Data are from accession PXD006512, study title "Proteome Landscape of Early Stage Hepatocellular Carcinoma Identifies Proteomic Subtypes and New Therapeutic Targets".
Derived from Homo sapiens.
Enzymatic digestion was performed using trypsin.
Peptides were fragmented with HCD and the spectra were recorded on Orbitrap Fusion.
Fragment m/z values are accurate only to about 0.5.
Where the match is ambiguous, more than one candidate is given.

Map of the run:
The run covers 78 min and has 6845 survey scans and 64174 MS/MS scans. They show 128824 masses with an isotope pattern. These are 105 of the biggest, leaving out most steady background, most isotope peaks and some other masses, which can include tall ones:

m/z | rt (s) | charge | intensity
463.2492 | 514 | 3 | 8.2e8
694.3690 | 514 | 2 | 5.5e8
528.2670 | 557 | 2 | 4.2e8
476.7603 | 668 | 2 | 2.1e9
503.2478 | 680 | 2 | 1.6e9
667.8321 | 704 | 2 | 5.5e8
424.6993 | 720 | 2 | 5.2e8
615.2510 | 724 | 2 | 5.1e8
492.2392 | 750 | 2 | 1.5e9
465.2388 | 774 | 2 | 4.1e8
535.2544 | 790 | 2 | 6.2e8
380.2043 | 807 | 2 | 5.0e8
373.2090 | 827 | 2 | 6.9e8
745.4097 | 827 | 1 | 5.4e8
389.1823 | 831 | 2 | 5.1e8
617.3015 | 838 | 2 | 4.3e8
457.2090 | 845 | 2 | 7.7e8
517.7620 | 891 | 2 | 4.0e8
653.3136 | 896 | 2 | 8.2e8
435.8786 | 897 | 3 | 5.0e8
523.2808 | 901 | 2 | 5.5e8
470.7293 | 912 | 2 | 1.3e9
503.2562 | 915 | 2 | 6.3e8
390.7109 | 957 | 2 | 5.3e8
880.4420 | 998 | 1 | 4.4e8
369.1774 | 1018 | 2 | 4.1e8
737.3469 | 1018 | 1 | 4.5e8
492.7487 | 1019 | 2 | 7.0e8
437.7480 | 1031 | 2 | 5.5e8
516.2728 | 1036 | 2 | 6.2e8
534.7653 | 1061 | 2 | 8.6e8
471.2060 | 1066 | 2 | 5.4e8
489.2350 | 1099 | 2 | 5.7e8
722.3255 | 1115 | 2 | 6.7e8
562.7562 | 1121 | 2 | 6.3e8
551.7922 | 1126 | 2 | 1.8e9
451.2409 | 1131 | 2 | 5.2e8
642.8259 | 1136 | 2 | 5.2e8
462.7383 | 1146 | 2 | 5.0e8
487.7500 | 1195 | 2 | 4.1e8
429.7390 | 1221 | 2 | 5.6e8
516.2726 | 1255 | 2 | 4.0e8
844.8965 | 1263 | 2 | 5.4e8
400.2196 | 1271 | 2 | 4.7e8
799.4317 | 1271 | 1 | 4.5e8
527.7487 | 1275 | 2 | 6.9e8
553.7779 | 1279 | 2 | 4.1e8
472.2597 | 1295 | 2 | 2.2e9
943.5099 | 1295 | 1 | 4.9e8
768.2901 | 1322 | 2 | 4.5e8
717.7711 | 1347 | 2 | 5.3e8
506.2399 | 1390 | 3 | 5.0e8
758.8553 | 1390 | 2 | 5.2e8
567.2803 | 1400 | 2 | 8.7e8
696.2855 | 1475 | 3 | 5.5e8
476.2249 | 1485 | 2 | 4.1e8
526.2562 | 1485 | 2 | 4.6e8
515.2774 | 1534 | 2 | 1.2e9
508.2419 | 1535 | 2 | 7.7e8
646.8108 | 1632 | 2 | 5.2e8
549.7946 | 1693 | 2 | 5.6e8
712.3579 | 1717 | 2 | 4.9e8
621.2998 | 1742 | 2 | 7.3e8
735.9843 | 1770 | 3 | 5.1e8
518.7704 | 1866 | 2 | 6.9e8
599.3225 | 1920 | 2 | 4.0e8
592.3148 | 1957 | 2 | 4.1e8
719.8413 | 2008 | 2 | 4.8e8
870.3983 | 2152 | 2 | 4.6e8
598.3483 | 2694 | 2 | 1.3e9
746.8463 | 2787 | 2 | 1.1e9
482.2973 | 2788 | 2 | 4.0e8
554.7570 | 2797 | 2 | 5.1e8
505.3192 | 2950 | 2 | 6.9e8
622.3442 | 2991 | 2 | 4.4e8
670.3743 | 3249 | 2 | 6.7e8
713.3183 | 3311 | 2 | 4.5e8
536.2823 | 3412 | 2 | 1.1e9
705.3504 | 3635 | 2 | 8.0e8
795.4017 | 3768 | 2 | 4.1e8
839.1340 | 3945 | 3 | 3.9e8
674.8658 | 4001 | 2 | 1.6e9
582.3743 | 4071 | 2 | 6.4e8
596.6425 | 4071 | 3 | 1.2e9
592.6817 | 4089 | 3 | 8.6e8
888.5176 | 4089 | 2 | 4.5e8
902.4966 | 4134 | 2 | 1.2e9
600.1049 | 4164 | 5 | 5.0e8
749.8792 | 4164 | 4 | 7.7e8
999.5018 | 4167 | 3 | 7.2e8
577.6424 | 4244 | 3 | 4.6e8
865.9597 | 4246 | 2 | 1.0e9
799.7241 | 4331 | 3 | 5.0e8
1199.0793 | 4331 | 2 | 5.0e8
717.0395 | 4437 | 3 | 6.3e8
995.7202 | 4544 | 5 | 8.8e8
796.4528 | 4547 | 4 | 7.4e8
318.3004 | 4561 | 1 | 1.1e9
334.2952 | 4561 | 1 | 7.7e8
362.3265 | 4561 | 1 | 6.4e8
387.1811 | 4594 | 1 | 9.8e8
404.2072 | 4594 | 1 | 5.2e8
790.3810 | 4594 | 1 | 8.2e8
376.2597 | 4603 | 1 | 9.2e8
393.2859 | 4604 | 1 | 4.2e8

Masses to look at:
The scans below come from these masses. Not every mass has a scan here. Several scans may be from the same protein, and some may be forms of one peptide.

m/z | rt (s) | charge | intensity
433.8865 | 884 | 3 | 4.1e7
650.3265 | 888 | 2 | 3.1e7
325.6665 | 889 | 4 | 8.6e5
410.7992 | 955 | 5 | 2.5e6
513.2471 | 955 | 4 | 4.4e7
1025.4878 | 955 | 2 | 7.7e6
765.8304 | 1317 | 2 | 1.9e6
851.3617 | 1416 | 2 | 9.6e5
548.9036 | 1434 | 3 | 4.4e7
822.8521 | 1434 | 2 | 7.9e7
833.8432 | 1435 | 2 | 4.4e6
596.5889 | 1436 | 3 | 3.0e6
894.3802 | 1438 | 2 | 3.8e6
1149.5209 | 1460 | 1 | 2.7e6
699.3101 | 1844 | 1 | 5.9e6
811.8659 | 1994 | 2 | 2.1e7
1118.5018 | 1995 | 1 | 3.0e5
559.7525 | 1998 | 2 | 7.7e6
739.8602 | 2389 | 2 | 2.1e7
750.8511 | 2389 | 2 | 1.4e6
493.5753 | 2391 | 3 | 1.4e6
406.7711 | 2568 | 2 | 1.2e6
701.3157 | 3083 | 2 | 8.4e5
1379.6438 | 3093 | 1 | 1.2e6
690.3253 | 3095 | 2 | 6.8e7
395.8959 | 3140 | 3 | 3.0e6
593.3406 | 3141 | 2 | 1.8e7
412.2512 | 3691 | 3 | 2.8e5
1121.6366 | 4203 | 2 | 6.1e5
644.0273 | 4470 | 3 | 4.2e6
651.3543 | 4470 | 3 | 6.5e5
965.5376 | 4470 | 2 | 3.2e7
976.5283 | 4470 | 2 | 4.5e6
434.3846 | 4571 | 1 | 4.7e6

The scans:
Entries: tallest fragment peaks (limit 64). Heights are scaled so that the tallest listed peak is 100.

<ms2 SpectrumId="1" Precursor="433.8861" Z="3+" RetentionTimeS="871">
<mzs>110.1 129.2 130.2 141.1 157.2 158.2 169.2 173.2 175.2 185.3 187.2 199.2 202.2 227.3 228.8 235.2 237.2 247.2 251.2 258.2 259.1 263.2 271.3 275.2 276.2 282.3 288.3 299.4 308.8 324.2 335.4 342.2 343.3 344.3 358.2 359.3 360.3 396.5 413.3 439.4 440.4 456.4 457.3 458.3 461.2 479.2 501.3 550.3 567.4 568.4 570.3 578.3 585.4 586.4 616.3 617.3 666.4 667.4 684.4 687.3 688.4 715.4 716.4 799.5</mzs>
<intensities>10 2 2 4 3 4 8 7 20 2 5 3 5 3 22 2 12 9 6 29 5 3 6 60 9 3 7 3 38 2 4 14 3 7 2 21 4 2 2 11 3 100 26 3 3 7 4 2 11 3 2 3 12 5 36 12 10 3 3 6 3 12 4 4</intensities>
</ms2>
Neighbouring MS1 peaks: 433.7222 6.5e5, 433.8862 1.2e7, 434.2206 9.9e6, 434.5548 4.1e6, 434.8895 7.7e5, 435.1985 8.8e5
ID: HHPEDVEPALR (very strong)
Peak labels: y1 (175.2), y2 (288.3), y3 (359.3), y4 (456.4), y4^2+ (228.8), y5 (585.4), y6 (684.4), y7 (799.5), b2 (275.2), b4 (501.3), b5 (616.3), b5^2+ (308.8), b6 (715.4), b6^2+ (358.2), y1-H2O (157.2), y1-NH3 (158.2), y2-NH3 (271.3), y3-NH3 (342.2), y4-NH3 (439.4), y5-H2O (567.4), b2-NH3 (258.2), a2 (247.2), a3 (344.3), imm. H (110.1), y3 M+1 (360.3), y4-NH3 M+1 (440.4), y4 M+1 (457.3), y5 M+1 (586.4), b5 M+1 (617.3), b6 M+1 (716.4)

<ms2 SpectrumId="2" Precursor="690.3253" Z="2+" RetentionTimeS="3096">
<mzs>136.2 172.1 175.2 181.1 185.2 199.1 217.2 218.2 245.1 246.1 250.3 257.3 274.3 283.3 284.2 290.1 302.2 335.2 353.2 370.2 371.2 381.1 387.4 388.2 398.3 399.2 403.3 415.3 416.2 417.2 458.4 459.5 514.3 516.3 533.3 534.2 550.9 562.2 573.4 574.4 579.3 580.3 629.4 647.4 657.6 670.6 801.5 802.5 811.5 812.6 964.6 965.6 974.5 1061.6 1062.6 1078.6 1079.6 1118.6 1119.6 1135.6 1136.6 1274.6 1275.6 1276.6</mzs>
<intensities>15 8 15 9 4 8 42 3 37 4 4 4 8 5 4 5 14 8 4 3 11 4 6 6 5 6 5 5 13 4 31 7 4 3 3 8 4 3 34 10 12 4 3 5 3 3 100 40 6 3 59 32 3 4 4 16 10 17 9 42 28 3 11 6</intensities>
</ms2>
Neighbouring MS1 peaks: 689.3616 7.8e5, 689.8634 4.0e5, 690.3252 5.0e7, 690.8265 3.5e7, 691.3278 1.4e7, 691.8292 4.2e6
ID: DEGNYLDDALVR (very strong)
Peak labels: y1 (175.2), y3 (387.4), y4 (458.4), y5 (573.4), y7 (801.5), y8 (964.6), y9 (1078.6), y10 (1135.6), b2 (245.1), b3 (302.2), b4 (416.2), b5 (579.3), y2-NH3 (257.3), y9-NH3 (1061.6), y10-NH3 (1118.6), b4-H2O (398.3), b4-NH3 (399.2), b5-NH3 (562.2), a2 (217.2), imm. Y (136.2), b4 M+1 (417.2), y4 M+1 (459.5), y5 M+1 (574.4), b5 M+1 (580.3), y7 M+1 (802.5), y8 M+1 (965.6), y9 M+1 (1079.6), y10-NH3 M+1 (1119.6), y10 M+1 (1136.6)

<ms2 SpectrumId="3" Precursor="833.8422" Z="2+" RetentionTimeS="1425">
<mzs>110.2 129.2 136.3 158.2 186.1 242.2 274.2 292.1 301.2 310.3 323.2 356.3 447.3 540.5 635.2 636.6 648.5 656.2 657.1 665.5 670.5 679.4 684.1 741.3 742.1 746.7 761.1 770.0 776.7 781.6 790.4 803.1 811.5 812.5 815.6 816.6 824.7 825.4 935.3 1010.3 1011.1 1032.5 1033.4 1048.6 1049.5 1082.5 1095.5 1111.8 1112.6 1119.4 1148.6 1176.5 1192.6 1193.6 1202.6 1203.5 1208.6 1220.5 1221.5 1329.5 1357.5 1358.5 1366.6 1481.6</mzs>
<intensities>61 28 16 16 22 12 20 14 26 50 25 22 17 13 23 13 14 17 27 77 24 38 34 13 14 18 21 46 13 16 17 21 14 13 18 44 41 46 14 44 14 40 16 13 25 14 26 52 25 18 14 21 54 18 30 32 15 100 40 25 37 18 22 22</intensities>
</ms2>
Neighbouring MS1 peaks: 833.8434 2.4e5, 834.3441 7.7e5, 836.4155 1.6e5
ID: NADGTIC(cam)YDSTHYK with a sodium ion in place of a proton (+21.982 Da); the site is not settled (strong)
Peak labels: y2 (310.3), y3 (447.3), y5 (635.2), y7 (935.3), y8 (1095.5), y9 (1208.6), y11 (1366.6), y11^2+ (684.1), y12 (1481.6), y12^2+ (741.3), b2 (186.1), b3 (301.2), b9 (1032.5), b10 (1119.4), b11 (1220.5), b12 (1357.5), b12^2+ (679.4), b13^2+ (761.1), y1-H2O (129.2), y2-H2O (292.1), b11-H2O (1202.6), b11-NH3 (1203.5), a2 (158.2), a12 (1329.5), precursor-H2O^2+ (824.7), imm. H (110.2), imm. Y (136.3), b9 M+1 (1033.4), b11 M+1 (1221.5), b12 M+1 (1358.5)

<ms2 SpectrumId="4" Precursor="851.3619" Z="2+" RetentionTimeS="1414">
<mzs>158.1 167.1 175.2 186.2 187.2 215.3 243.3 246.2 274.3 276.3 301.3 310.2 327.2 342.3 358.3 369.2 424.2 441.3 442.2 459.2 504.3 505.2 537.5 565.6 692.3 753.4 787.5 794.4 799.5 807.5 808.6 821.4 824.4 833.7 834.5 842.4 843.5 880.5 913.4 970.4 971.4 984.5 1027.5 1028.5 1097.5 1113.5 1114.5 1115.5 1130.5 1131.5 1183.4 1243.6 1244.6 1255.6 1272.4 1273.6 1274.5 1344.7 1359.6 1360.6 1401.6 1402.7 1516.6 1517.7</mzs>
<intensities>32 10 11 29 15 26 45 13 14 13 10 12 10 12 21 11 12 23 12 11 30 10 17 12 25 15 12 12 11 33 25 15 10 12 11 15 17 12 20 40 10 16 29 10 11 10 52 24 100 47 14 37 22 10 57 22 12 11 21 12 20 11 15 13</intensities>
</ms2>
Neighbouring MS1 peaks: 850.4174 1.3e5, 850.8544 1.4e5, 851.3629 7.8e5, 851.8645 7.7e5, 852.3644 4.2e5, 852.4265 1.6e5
Compared with scan 3, the neutral mass is about 35.04 Da heavier. Shared peaks include that scan's b2, b3 and y2. Shifted by that mass: that scan's y7 to 970.4, y8 to 1130.5, y9 to 1243.6, y11 to 1401.6, y12 to 1516.6.
ID: NADGTIC(cam)YDSTH(cam)YK (moderate)
Peak labels: y2 (310.2), y3 (504.3), y5 (692.3), y6 (807.5), y7 (970.4), y8 (1130.5), y9 (1243.6), y10 (1344.7), y11 (1401.6), y12 (1516.6), y13^2+ (794.4), b2 (186.2), b3 (301.3), b4 (358.3), b5 (459.2), b10 (1097.5), y8-NH3 (1113.5), b5-H2O (441.3), a2 (158.1), precursor-H2O^2+ (842.4), y3 M+1 (505.2), y7 M+1 (971.4), y8 M+1 (1131.5), y9 M+1 (1244.6), y11 M+1 (1402.7), y12 M+1 (1517.7)

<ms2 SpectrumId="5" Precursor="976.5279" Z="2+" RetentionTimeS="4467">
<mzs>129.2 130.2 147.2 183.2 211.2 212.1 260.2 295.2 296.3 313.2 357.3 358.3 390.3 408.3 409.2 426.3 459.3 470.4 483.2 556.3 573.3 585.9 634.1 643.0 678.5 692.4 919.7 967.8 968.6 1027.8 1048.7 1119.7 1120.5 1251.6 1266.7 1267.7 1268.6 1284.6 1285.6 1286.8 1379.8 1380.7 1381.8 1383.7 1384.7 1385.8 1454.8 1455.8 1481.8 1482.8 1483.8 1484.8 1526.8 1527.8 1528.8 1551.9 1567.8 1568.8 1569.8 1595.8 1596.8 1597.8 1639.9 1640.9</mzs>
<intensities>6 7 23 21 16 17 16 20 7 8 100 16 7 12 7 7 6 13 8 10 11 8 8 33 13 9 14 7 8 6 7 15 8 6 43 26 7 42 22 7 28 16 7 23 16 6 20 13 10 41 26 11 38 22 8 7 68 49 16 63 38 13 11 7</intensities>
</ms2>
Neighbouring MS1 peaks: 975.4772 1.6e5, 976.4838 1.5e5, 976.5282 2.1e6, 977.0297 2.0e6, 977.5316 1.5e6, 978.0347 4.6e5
ID: NPTLFIFAENDVVIPLK, carrying a sodium ion in place of a proton (+21.982 Da) at an undetermined site (strong)
Peak labels: y1 (147.2), y2 (260.2), y3 (357.3), y4 (470.4), y9 (1048.7), y10 (1119.7), y11 (1266.7), y11^2+ (634.1), y12 (1379.8), y13 (1526.8), y14 (1639.9), b2 (212.1), b3 (313.2), b4 (426.3), b5 (573.3), b11 (1284.6), b12 (1383.7), b13 (1482.8), b14 (1595.8), y1-H2O (129.2), y1-NH3 (130.2), b3-H2O (295.2), b4-H2O (408.3), b5-NH3 (556.3), a13 (1454.8), a14 (1567.8), y8 or y16^2+ (919.7), precursor-H2O^2+ (967.8), y3 M+1 (358.3), y10 M+1 (1120.5), y11 M+1 (1267.7), b11 M+1 (1285.6), y12 M+1 (1380.7), b12 M+1 (1384.7), b13 M+1 (1483.8), y13 M+1 (1527.8), b14 M+1 (1596.8), y14 M+1 (1640.9)

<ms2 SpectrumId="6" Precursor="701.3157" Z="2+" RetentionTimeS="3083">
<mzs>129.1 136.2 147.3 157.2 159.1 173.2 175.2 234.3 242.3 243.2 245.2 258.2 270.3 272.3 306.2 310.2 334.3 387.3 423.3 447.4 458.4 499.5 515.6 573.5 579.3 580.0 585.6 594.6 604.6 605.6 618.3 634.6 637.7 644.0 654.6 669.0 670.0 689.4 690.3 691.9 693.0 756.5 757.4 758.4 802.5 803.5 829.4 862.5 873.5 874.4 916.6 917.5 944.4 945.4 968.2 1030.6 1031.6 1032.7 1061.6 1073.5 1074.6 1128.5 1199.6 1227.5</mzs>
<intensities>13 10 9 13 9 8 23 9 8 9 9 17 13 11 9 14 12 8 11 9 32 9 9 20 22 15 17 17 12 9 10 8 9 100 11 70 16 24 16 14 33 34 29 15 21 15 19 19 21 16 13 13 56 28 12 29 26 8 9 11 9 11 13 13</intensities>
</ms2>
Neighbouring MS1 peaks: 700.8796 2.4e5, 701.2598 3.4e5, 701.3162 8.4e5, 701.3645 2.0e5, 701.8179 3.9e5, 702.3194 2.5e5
Relative to scan 2, the neutral mass is about 21.98 Da heavier. Recurring here: scan 2's b2, b5, y1, y3, y4 and y5.
ID: DEGNYLDDALVR + a sodium ion in place of a proton (+21.982 Da) (site open) (strong)
Peak labels: y1 (175.2), y3 (387.3), y4 (458.4), y5 (573.5), y11^2+ (644.0), b2 (245.2), b5 (579.3), b7 (829.4), b8 (944.4), b10 (1128.5), b11 (1227.5), y1-H2O (157.2), a11 (1199.6), imm. Y (136.2), b8 M+1 (945.4)

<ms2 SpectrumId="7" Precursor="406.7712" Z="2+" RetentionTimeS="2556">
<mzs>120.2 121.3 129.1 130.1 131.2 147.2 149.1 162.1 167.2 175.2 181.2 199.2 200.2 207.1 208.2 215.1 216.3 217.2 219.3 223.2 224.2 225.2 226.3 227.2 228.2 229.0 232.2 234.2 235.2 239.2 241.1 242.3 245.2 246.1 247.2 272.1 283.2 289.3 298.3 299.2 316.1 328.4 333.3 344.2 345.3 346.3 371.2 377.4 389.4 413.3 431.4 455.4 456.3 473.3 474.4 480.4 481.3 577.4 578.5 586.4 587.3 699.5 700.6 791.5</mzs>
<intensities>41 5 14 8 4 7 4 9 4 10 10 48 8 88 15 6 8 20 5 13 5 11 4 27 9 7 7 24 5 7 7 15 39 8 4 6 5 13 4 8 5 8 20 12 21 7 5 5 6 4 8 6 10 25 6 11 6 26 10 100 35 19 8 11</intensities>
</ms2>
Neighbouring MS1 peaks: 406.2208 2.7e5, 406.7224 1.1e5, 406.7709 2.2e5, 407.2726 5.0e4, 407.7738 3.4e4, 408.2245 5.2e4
ID: not identified

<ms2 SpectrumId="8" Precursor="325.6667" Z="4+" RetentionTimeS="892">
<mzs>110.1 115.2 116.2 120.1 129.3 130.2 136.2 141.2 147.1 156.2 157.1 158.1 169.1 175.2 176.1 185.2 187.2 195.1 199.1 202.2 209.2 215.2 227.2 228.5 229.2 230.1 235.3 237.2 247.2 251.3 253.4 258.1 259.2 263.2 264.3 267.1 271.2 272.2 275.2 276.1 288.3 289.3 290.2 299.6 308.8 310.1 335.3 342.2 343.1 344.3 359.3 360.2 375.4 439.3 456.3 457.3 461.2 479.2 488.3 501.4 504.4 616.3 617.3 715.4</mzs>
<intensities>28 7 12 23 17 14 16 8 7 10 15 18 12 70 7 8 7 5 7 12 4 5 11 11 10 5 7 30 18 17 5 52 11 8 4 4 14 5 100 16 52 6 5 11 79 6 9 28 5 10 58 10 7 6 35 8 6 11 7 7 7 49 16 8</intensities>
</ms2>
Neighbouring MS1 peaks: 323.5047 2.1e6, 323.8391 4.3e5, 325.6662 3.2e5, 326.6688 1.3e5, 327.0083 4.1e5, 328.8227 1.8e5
The same neutral mass as scan 1, in a different charge state and at about the same time. The peaks in common include that scan's b4, b5, b5^2+, b6, y1, y2, y3 and y4.
ID: HHPEDVEPALR (very strong)
Peak labels: y1 (175.2), y2 (288.3), y3 (359.3), y4 (456.3), b2 (275.2), b4 (501.4), b4^2+ (251.3), b5 (616.3), b5^2+ (308.8), b6 (715.4), y1-H2O (157.1), y1-NH3 (158.1), y2-NH3 (271.2), y4-NH3 (439.3), a2 (247.2), a3 (344.3), imm. H (110.1), y3 M+1 (360.2), y4 M+1 (457.3), b5 M+1 (617.3)

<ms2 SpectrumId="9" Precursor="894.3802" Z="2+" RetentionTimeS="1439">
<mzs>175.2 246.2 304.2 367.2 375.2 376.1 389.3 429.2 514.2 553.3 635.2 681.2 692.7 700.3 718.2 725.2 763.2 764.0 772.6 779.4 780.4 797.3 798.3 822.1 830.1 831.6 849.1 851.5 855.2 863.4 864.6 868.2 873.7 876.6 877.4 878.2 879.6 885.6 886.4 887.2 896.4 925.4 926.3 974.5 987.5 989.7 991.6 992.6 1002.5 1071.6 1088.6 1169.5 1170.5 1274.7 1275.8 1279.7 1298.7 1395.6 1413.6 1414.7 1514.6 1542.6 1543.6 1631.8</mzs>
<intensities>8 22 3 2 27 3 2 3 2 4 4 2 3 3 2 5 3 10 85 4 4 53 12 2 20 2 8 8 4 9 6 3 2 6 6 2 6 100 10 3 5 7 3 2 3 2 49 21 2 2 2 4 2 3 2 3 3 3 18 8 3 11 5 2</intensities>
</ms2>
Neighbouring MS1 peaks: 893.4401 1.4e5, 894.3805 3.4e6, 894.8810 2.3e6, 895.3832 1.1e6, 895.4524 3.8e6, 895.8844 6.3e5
ID: unidentified

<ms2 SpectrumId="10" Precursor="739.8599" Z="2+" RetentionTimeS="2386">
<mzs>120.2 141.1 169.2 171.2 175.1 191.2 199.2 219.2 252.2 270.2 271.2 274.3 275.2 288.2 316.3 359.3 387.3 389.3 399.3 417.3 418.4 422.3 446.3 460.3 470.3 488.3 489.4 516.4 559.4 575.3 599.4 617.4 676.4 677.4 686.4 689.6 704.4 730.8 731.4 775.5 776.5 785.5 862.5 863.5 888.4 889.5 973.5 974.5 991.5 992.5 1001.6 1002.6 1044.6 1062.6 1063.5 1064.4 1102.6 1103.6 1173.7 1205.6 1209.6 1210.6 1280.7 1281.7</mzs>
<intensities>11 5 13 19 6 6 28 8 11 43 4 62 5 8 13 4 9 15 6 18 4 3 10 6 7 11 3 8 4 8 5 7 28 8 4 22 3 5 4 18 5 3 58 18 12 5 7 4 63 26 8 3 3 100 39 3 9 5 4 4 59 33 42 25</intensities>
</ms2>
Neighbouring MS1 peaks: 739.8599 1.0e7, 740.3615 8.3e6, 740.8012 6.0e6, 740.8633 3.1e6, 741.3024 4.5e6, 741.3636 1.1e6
ID: TPAFAESVTEGDVR (very strong)
Peak labels: y1 (175.1), y2 (274.3), y3 (389.3), y4 (446.3), y5 (575.3), y6 (676.4), y7 (775.5), y8 (862.5), y9 (991.5), y10 (1062.6), y11 (1209.6), y12 (1280.7), y13^2+ (689.6), b2 (199.2), b3 (270.2), b4 (417.3), b5 (488.3), b6 (617.4), b7 (704.4), b12 (1205.6), y9-H2O (973.5), y10-H2O (1044.6), b3-H2O (252.2), b4-H2O (399.3), b5-H2O (470.3), b6-H2O (599.4), b7-H2O (686.4), b8-H2O (785.5), a2 (171.2), a5 (460.3), imm. F (120.2), b4 M+1 (418.4), b5 M+1 (489.4), y6 M+1 (677.4), y7 M+1 (776.5), y8 M+1 (863.5), y9 M+1 (992.5), y10 M+1 (1063.5), y11 M+1 (1210.6), y12 M+1 (1281.7)

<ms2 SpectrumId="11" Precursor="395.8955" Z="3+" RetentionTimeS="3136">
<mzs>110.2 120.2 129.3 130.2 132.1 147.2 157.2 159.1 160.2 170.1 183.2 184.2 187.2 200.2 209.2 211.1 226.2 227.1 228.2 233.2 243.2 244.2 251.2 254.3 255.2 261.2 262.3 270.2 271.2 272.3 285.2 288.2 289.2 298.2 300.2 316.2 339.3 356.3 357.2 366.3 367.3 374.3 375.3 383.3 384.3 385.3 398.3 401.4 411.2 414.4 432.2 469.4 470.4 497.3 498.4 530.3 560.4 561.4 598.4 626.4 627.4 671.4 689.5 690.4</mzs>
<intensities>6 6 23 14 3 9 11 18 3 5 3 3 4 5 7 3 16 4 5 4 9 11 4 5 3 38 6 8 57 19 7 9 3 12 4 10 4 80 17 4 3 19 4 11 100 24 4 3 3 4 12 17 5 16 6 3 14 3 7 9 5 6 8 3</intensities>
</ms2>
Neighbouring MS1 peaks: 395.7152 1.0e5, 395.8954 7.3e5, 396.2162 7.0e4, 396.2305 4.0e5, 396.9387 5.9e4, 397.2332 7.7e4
ID: RNLIEWLNK (very strong)
Peak labels: y1 (147.2), y2 (261.2), y3 (374.3), y4 (560.4), y5 (689.5), b2 (271.2), b3 (384.3), b4 (497.3), b5 (626.4), y2-NH3 (244.2), b3-H2O (366.3), a2 or y2-H2O (243.2), a3 or y3-H2O (356.3), imm. W (159.1), y3 M+1 (375.3), b3 M+1 (385.3), b4 M+1 (498.4), y4 M+1 (561.4), b5 M+1 (627.4), y5 M+1 (690.4)

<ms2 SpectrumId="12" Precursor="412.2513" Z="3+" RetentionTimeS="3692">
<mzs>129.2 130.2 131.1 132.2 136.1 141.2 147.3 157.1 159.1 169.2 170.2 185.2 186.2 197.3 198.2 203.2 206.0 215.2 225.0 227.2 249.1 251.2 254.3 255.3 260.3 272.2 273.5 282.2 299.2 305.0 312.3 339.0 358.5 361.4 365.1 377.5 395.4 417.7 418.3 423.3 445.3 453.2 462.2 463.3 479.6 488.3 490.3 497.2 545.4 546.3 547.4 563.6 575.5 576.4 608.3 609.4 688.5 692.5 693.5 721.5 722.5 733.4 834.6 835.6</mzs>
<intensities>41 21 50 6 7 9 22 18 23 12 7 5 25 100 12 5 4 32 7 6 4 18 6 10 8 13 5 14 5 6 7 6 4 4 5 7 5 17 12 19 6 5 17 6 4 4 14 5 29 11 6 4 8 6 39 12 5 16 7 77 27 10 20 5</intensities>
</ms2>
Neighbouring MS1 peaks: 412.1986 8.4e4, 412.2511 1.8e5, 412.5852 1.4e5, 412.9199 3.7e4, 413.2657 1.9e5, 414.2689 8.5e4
ID: EISAILK(cam)YLK (strong)
Peak labels: y1 (147.3), y2 (260.3), y2^2+ (131.1), y3 (423.3), y4 (608.3), y5 (721.5), y5^2+ (361.4), y6 (834.6), y6^2+ (417.7), y1-H2O (129.2), b3-H2O (312.3), a2 (215.2), imm. Y (136.1), y4 M+1 (609.4), y5 M+1 (722.5), y6 M+1 (835.6)

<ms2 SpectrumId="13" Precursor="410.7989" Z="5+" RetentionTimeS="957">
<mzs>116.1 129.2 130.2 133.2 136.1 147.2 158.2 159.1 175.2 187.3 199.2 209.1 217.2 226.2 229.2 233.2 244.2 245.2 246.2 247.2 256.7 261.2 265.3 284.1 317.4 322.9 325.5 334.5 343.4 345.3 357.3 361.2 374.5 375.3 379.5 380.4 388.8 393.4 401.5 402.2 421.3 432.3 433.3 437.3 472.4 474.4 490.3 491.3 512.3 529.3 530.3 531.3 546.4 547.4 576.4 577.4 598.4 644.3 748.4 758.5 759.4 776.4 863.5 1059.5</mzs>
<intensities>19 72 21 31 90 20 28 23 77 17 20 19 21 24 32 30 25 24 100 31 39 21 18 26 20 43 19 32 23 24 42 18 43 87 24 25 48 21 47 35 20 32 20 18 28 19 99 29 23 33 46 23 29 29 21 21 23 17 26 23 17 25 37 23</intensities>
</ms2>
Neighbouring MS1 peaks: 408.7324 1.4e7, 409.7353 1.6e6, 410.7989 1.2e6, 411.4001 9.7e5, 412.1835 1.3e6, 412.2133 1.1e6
ID: KREDC(cam)SPADKPYIDEAR (very strong)
Peak labels: y1 (175.2), y2 (246.2), y3 (375.3), y4 (490.3), y7 (863.5), y7^2+ (432.3), y10^3+ (393.4), b4 (529.3), b4^2+ (265.3), b5^2+ (345.3), b6 (776.4), b6^2+ (388.8), b7^2+ (437.3), b9 (1059.5), b9^2+ (530.3), y1-NH3 (158.2), y2-NH3 (229.2), b4-NH3 (512.3), b6-H2O (758.5), y6-H2O or a6 (748.4), imm. Y (136.1), y4 M+1 (491.3)

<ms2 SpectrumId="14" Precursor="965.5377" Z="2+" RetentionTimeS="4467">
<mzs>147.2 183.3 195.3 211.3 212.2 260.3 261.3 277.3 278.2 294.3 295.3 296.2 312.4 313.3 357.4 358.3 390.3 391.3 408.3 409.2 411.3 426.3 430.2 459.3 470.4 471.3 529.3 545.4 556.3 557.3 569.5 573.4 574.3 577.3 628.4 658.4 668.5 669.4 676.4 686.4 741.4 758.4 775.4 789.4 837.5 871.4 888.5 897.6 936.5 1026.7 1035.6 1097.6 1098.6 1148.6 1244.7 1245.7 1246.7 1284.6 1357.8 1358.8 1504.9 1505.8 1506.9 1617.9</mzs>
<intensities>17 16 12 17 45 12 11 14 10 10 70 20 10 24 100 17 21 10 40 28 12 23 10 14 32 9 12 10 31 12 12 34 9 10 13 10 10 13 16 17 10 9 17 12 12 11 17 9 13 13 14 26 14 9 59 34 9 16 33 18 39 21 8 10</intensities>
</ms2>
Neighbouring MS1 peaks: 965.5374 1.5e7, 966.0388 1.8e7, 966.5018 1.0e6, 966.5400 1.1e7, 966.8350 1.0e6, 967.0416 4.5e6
Relative to scan 5, the neutral mass is about 21.98 Da lighter. Recurring here: that scan's b2, b3, b4, b5, y1, y2, y3 and y4. Moved by the same mass: scan 5's y9 to 1026.7, y10 to 1097.6, y11 to 1244.7, y12 to 1357.8, y13 to 1504.9.
ID: NPTLFIFAENDVVIPLK (very strong)
Peak labels: y1 (147.2), y2 (260.3), y3 (357.4), y4 (470.4), y5 (569.5), y6 (668.5), y8 (897.6), y9 (1026.7), y10 (1097.6), y11 (1244.7), y12 (1357.8), y13 (1504.9), y14 (1617.9), b2 (212.2), b3 (313.3), b4 (426.3), b5 (573.4), b6 (686.4), b2-NH3 (195.3), b3-H2O (295.3), b4-H2O (408.3), b5-NH3 (556.3), b6-NH3 (669.4), a5 (545.4), a6 (658.4), y3 M+1 (358.3), y4 M+1 (471.3), b5-NH3 M+1 (557.3), b5 M+1 (574.3), y10 M+1 (1098.6), y11 M+1 (1245.7), y12 M+1 (1358.8), y13 M+1 (1505.8)

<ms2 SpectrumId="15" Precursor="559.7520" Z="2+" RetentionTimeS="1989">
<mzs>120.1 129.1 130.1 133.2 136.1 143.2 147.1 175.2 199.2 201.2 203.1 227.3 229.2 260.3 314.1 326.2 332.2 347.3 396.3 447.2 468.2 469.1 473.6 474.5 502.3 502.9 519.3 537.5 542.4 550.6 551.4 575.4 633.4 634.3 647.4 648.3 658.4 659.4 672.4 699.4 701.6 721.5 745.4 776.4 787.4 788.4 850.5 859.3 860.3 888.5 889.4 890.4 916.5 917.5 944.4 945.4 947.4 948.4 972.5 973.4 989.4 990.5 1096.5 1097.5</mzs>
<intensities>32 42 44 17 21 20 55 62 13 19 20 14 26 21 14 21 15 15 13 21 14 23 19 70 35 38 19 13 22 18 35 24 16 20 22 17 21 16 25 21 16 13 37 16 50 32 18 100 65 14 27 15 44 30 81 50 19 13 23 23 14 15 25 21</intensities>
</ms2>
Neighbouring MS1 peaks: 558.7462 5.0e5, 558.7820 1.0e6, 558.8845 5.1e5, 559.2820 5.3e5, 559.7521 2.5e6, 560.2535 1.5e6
ID: DSEDIYNLK and a sodium ion in place of a proton (+21.982 Da), position not fixed by the fragments (strong)
Peak labels: y1 (147.1), y2 (260.3), y4 (537.5), y6 (787.4), y7 (916.5), y8^2+ (502.3), b2 (203.1), b3 (332.2), b4 (469.1), b6 (745.4), b7 (859.3), b8 (972.5), y1-H2O (129.1), y1-NH3 (130.1), y5-NH3 (633.4), b3-H2O (314.1), a2 (175.2), imm. Y (136.1), y6 M+1 (788.4), b7 M+1 (860.3), y7 M+1 (917.5)

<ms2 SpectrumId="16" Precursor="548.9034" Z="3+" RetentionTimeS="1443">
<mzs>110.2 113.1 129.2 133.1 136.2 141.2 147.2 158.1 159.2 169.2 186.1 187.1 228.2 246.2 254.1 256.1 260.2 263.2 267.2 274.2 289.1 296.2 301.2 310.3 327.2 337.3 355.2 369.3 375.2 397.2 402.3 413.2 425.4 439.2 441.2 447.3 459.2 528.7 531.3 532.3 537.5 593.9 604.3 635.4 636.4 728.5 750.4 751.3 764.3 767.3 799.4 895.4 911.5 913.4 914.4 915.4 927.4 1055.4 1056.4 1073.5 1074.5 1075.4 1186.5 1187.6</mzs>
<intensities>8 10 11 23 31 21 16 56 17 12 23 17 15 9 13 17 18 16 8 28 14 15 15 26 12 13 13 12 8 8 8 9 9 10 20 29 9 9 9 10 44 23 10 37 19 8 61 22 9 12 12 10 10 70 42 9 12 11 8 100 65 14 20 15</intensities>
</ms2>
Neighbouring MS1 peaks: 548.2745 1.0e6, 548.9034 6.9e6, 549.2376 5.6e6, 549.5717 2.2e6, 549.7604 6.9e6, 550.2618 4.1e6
Compared with scan 3, this peptide measures about 21.98 Da lighter. Shared peaks include that scan's b2, b3, y2, y3 and y5. Moved by the same mass: that scan's y7 to 913.4, y8 to 1073.5, y9 to 1186.5.
ID: NADGTIC(cam)YDSTHYK (very strong)
Peak labels: y1 (147.2), y2 (310.3), y3 (447.3), y5 (635.4), y6 (750.4), y7 (913.4), y8 (1073.5), y8^2+ (537.5), y9 (1186.5), y9^2+ (593.9), b2 (186.1), b3 (301.2), b5 (459.2), b8 (895.4), y4-NH3 (531.3), y8-H2O (1055.4), b5-H2O (441.2), a2 (158.1), imm. H (110.2), imm. Y (136.2), y5 M+1 (636.4), y6 M+1 (751.3), y7 M+1 (914.4), y8 M+1 (1074.5), y9 M+1 (1187.6)

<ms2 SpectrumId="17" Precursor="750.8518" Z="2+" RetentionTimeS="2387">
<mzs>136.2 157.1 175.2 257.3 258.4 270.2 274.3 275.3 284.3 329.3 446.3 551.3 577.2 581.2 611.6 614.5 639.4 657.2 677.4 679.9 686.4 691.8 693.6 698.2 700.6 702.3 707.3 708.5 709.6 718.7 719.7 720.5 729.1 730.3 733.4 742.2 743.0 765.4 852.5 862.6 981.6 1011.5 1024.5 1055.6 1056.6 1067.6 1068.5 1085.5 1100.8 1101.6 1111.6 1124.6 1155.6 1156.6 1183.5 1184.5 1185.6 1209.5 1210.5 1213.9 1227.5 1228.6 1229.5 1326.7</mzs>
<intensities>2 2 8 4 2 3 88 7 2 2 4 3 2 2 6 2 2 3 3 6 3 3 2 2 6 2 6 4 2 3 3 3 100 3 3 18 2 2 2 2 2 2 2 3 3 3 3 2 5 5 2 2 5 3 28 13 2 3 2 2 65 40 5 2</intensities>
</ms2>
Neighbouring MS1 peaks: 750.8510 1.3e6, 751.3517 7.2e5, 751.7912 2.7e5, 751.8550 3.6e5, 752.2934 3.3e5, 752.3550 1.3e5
ID: YQNRRTMSSSDR (very weak) / TPAFAESVTEGDVR plus a sodium ion in place of a proton (+21.982 Da), site not determined (very weak)
Another sequence also explains some of the peaks.
Peak labels (top candidate): y1 (175.2), y5 (551.3), y10 (1209.5), b9 (1124.6), y1-H2O (157.1), y4-H2O (446.3), y7-H2O (765.4), b2-H2O (274.3), a10 (1183.5), y10 M+1 (1210.5)

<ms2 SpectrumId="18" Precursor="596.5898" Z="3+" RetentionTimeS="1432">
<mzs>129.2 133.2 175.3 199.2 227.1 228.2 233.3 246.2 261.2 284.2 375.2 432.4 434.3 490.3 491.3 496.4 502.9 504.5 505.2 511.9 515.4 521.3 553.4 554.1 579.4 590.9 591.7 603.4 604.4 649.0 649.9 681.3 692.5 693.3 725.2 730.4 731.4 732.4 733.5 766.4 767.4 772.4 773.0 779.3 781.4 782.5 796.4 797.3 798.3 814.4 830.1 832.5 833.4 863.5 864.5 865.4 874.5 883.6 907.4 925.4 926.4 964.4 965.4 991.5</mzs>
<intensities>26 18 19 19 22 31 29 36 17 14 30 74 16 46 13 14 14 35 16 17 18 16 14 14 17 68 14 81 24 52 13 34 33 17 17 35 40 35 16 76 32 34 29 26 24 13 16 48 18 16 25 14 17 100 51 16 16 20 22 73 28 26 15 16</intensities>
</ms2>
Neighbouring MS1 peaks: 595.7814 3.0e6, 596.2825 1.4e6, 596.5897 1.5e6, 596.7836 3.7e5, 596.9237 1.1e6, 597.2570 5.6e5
ID: no reliable match

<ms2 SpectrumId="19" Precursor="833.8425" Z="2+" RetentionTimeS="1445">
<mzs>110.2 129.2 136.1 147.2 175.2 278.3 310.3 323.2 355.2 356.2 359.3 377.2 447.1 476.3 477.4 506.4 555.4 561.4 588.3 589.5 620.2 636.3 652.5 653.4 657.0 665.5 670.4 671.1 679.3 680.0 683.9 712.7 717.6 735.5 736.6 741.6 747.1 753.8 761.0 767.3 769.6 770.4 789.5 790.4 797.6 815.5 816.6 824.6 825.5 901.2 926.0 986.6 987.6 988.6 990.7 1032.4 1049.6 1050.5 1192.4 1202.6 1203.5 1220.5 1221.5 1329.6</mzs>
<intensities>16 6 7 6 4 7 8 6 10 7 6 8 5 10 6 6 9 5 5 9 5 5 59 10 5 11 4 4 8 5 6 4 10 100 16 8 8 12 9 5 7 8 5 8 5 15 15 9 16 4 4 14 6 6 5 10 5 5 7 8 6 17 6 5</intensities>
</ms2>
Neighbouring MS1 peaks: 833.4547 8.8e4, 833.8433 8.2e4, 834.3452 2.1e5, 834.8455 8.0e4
ID: NADGTIC(cam)YDSTHYK with a sodium ion in place of a proton (+21.982 Da) (unlocalised) (very weak)
Peak labels: y1 (147.2), y2 (310.3), y3 (447.1), y11^2+ (683.9), y12^2+ (741.6), b9 (1032.4), b11 (1220.5), b13^2+ (761.0), y1-H2O (129.2), b6-NH3 (555.4), b11-H2O (1202.6), a11 (1192.4), a12 (1329.6), imm. H (110.2), imm. Y (136.1), b11 M+1 (1221.5)

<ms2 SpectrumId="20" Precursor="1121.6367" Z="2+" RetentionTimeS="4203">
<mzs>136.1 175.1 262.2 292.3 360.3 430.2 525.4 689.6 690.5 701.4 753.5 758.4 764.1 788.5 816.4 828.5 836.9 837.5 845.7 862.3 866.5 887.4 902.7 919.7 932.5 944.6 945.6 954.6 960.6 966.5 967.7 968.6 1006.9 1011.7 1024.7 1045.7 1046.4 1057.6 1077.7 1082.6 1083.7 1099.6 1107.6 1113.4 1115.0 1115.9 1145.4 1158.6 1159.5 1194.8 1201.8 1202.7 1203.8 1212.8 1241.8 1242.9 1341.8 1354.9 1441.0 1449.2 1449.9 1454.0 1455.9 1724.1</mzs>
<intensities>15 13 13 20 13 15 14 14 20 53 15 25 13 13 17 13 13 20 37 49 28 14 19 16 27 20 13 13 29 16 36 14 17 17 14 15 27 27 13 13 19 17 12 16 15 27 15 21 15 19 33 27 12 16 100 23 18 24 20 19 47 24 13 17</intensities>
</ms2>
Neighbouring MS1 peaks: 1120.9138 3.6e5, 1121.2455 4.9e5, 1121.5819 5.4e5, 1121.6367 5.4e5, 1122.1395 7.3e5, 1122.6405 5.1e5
ID: IFAENDVVIPLKDVSLLTQK (weak)
Peak labels: y6 (689.6), y7 (788.5), y11 (1241.8), y12 (1354.9), y13 (1454.0), b6 (690.5), b11-NH3 (1194.8), y11 M+1 (1242.9)

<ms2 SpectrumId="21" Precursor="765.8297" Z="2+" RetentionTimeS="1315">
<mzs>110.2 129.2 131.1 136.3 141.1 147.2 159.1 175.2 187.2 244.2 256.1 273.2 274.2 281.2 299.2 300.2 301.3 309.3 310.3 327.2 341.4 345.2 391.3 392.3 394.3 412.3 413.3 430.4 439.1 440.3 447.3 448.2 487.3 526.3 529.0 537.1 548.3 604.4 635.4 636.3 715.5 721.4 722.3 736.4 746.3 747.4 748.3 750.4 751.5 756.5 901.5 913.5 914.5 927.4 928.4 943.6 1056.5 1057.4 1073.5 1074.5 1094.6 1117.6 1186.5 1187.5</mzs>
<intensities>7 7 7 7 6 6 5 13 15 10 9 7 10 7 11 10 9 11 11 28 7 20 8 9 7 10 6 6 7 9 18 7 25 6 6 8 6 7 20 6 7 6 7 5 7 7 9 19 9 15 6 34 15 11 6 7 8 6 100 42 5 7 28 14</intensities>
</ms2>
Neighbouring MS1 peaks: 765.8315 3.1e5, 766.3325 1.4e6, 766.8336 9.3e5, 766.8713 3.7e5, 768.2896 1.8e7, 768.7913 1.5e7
Against scan 16, the neutral mass is about 114.04 Da lighter. Shared peaks include scan 16's y1, y2, y3, y5, y6, y7, y8 and y9. Moved by the same mass: that scan's b3 to 187.2 (b2 here), b5 to 345.2 (b4 here).
ID: ADGTIC(cam)YDSTHYK (very strong)
Peak labels: y1 (147.2), y2 (310.3), y3 (447.3), y4 (548.3), y5 (635.4), y6 (750.4), y7 (913.5), y8 (1073.5), y9 (1186.5), b2 (187.2), b3 (244.2), b4 (345.2), y1-H2O (129.2), b4-H2O (327.2), b5-H2O (440.3), a2 (159.1), y8-NH3 or a10 (1056.5), imm. H (110.2), imm. Y (136.3), y3 M+1 (448.2), y5 M+1 (636.3), y6 M+1 (751.5), y7 M+1 (914.5), y8 M+1 (1074.5), y9 M+1 (1187.5)

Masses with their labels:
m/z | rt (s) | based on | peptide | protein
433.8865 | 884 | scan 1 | HHPEDVEPALR | AKR1A1
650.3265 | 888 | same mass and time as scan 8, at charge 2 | HHPEDVEPALR | AKR1A1
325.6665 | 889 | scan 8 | HHPEDVEPALR | AKR1A1
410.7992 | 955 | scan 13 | KREDC(cam)SPADKPYIDEAR | CMBL
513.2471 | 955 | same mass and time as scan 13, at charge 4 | KREDC(cam)SPADKPYIDEAR | CMBL
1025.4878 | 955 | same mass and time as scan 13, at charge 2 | KREDC(cam)SPADKPYIDEAR | CMBL
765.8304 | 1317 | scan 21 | ADGTIC(cam)YDSTHYK | AKR1A1
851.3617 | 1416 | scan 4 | NADGTIC(cam)YDSTH(cam)YK (uncertain) | AKR1A1, if the peptide is right
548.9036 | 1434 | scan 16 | NADGTIC(cam)YDSTHYK | AKR1A1
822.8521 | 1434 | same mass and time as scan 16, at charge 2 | NADGTIC(cam)YDSTHYK | AKR1A1
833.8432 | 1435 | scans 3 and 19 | NADGTIC(cam)YDSTHYK with a sodium ion in place of a proton (+21.982 Da); the site is not settled | AKR1A1
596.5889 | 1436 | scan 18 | no label | -
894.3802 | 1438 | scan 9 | no label | -
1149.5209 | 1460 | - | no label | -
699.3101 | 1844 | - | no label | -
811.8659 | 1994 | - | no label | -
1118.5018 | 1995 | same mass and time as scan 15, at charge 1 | DSEDIYNLK, carrying a sodium ion in place of a proton (+21.982 Da) at an undetermined site | CMBL
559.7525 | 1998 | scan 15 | DSEDIYNLK, carrying a sodium ion in place of a proton (+21.982 Da) at an undetermined site | CMBL
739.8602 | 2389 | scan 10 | TPAFAESVTEGDVR | DLST
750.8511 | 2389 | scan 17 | YQNRRTMSSSDR (only a guess) | -
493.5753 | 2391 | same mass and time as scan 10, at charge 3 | TPAFAESVTEGDVR | DLST
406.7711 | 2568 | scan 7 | no label | -
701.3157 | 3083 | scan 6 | DEGNYLDDALVR, carrying a sodium ion in place of a proton (+21.982 Da) at an undetermined site | ANXA4
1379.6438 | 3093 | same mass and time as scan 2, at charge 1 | DEGNYLDDALVR | ANXA4
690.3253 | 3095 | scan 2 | DEGNYLDDALVR | ANXA4
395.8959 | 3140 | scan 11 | RNLIEWLNK | CMBL
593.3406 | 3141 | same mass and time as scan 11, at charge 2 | RNLIEWLNK | CMBL
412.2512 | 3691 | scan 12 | EISAILK(cam)YLK | CMBL
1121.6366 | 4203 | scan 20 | IFAENDVVIPLKDVSLLTQK (only a guess) | CMBL, if the peptide is right
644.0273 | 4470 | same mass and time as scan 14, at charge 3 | NPTLFIFAENDVVIPLK | CMBL
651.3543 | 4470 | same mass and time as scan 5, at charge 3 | NPTLFIFAENDVVIPLK with a sodium ion in place of a proton (+21.982 Da) (unlocalised) | CMBL
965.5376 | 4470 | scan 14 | NPTLFIFAENDVVIPLK | CMBL
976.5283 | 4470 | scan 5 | NPTLFIFAENDVVIPLK with a sodium ion in place of a proton (+21.982 Da) (unlocalised) | CMBL
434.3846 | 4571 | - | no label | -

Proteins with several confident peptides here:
- Scans 1, 3, 8, 16 and 21: 3 peptides of Aldo-keto reductase family 1 member A1 (AKR1A1, P14550). These scans cover residues 86-96 and 128-141 of its 325 residues. Scans 4 and 19 may belong here too.
- Scans 5, 11, 12, 13, 14 and 15: 5 peptides of Carboxymethylenebutenolidase homolog (CMBL, Q96DG6). These scans cover residues 109-118, 160-185 and 218-243 of its 245 residues. Scan 20 may belong here too.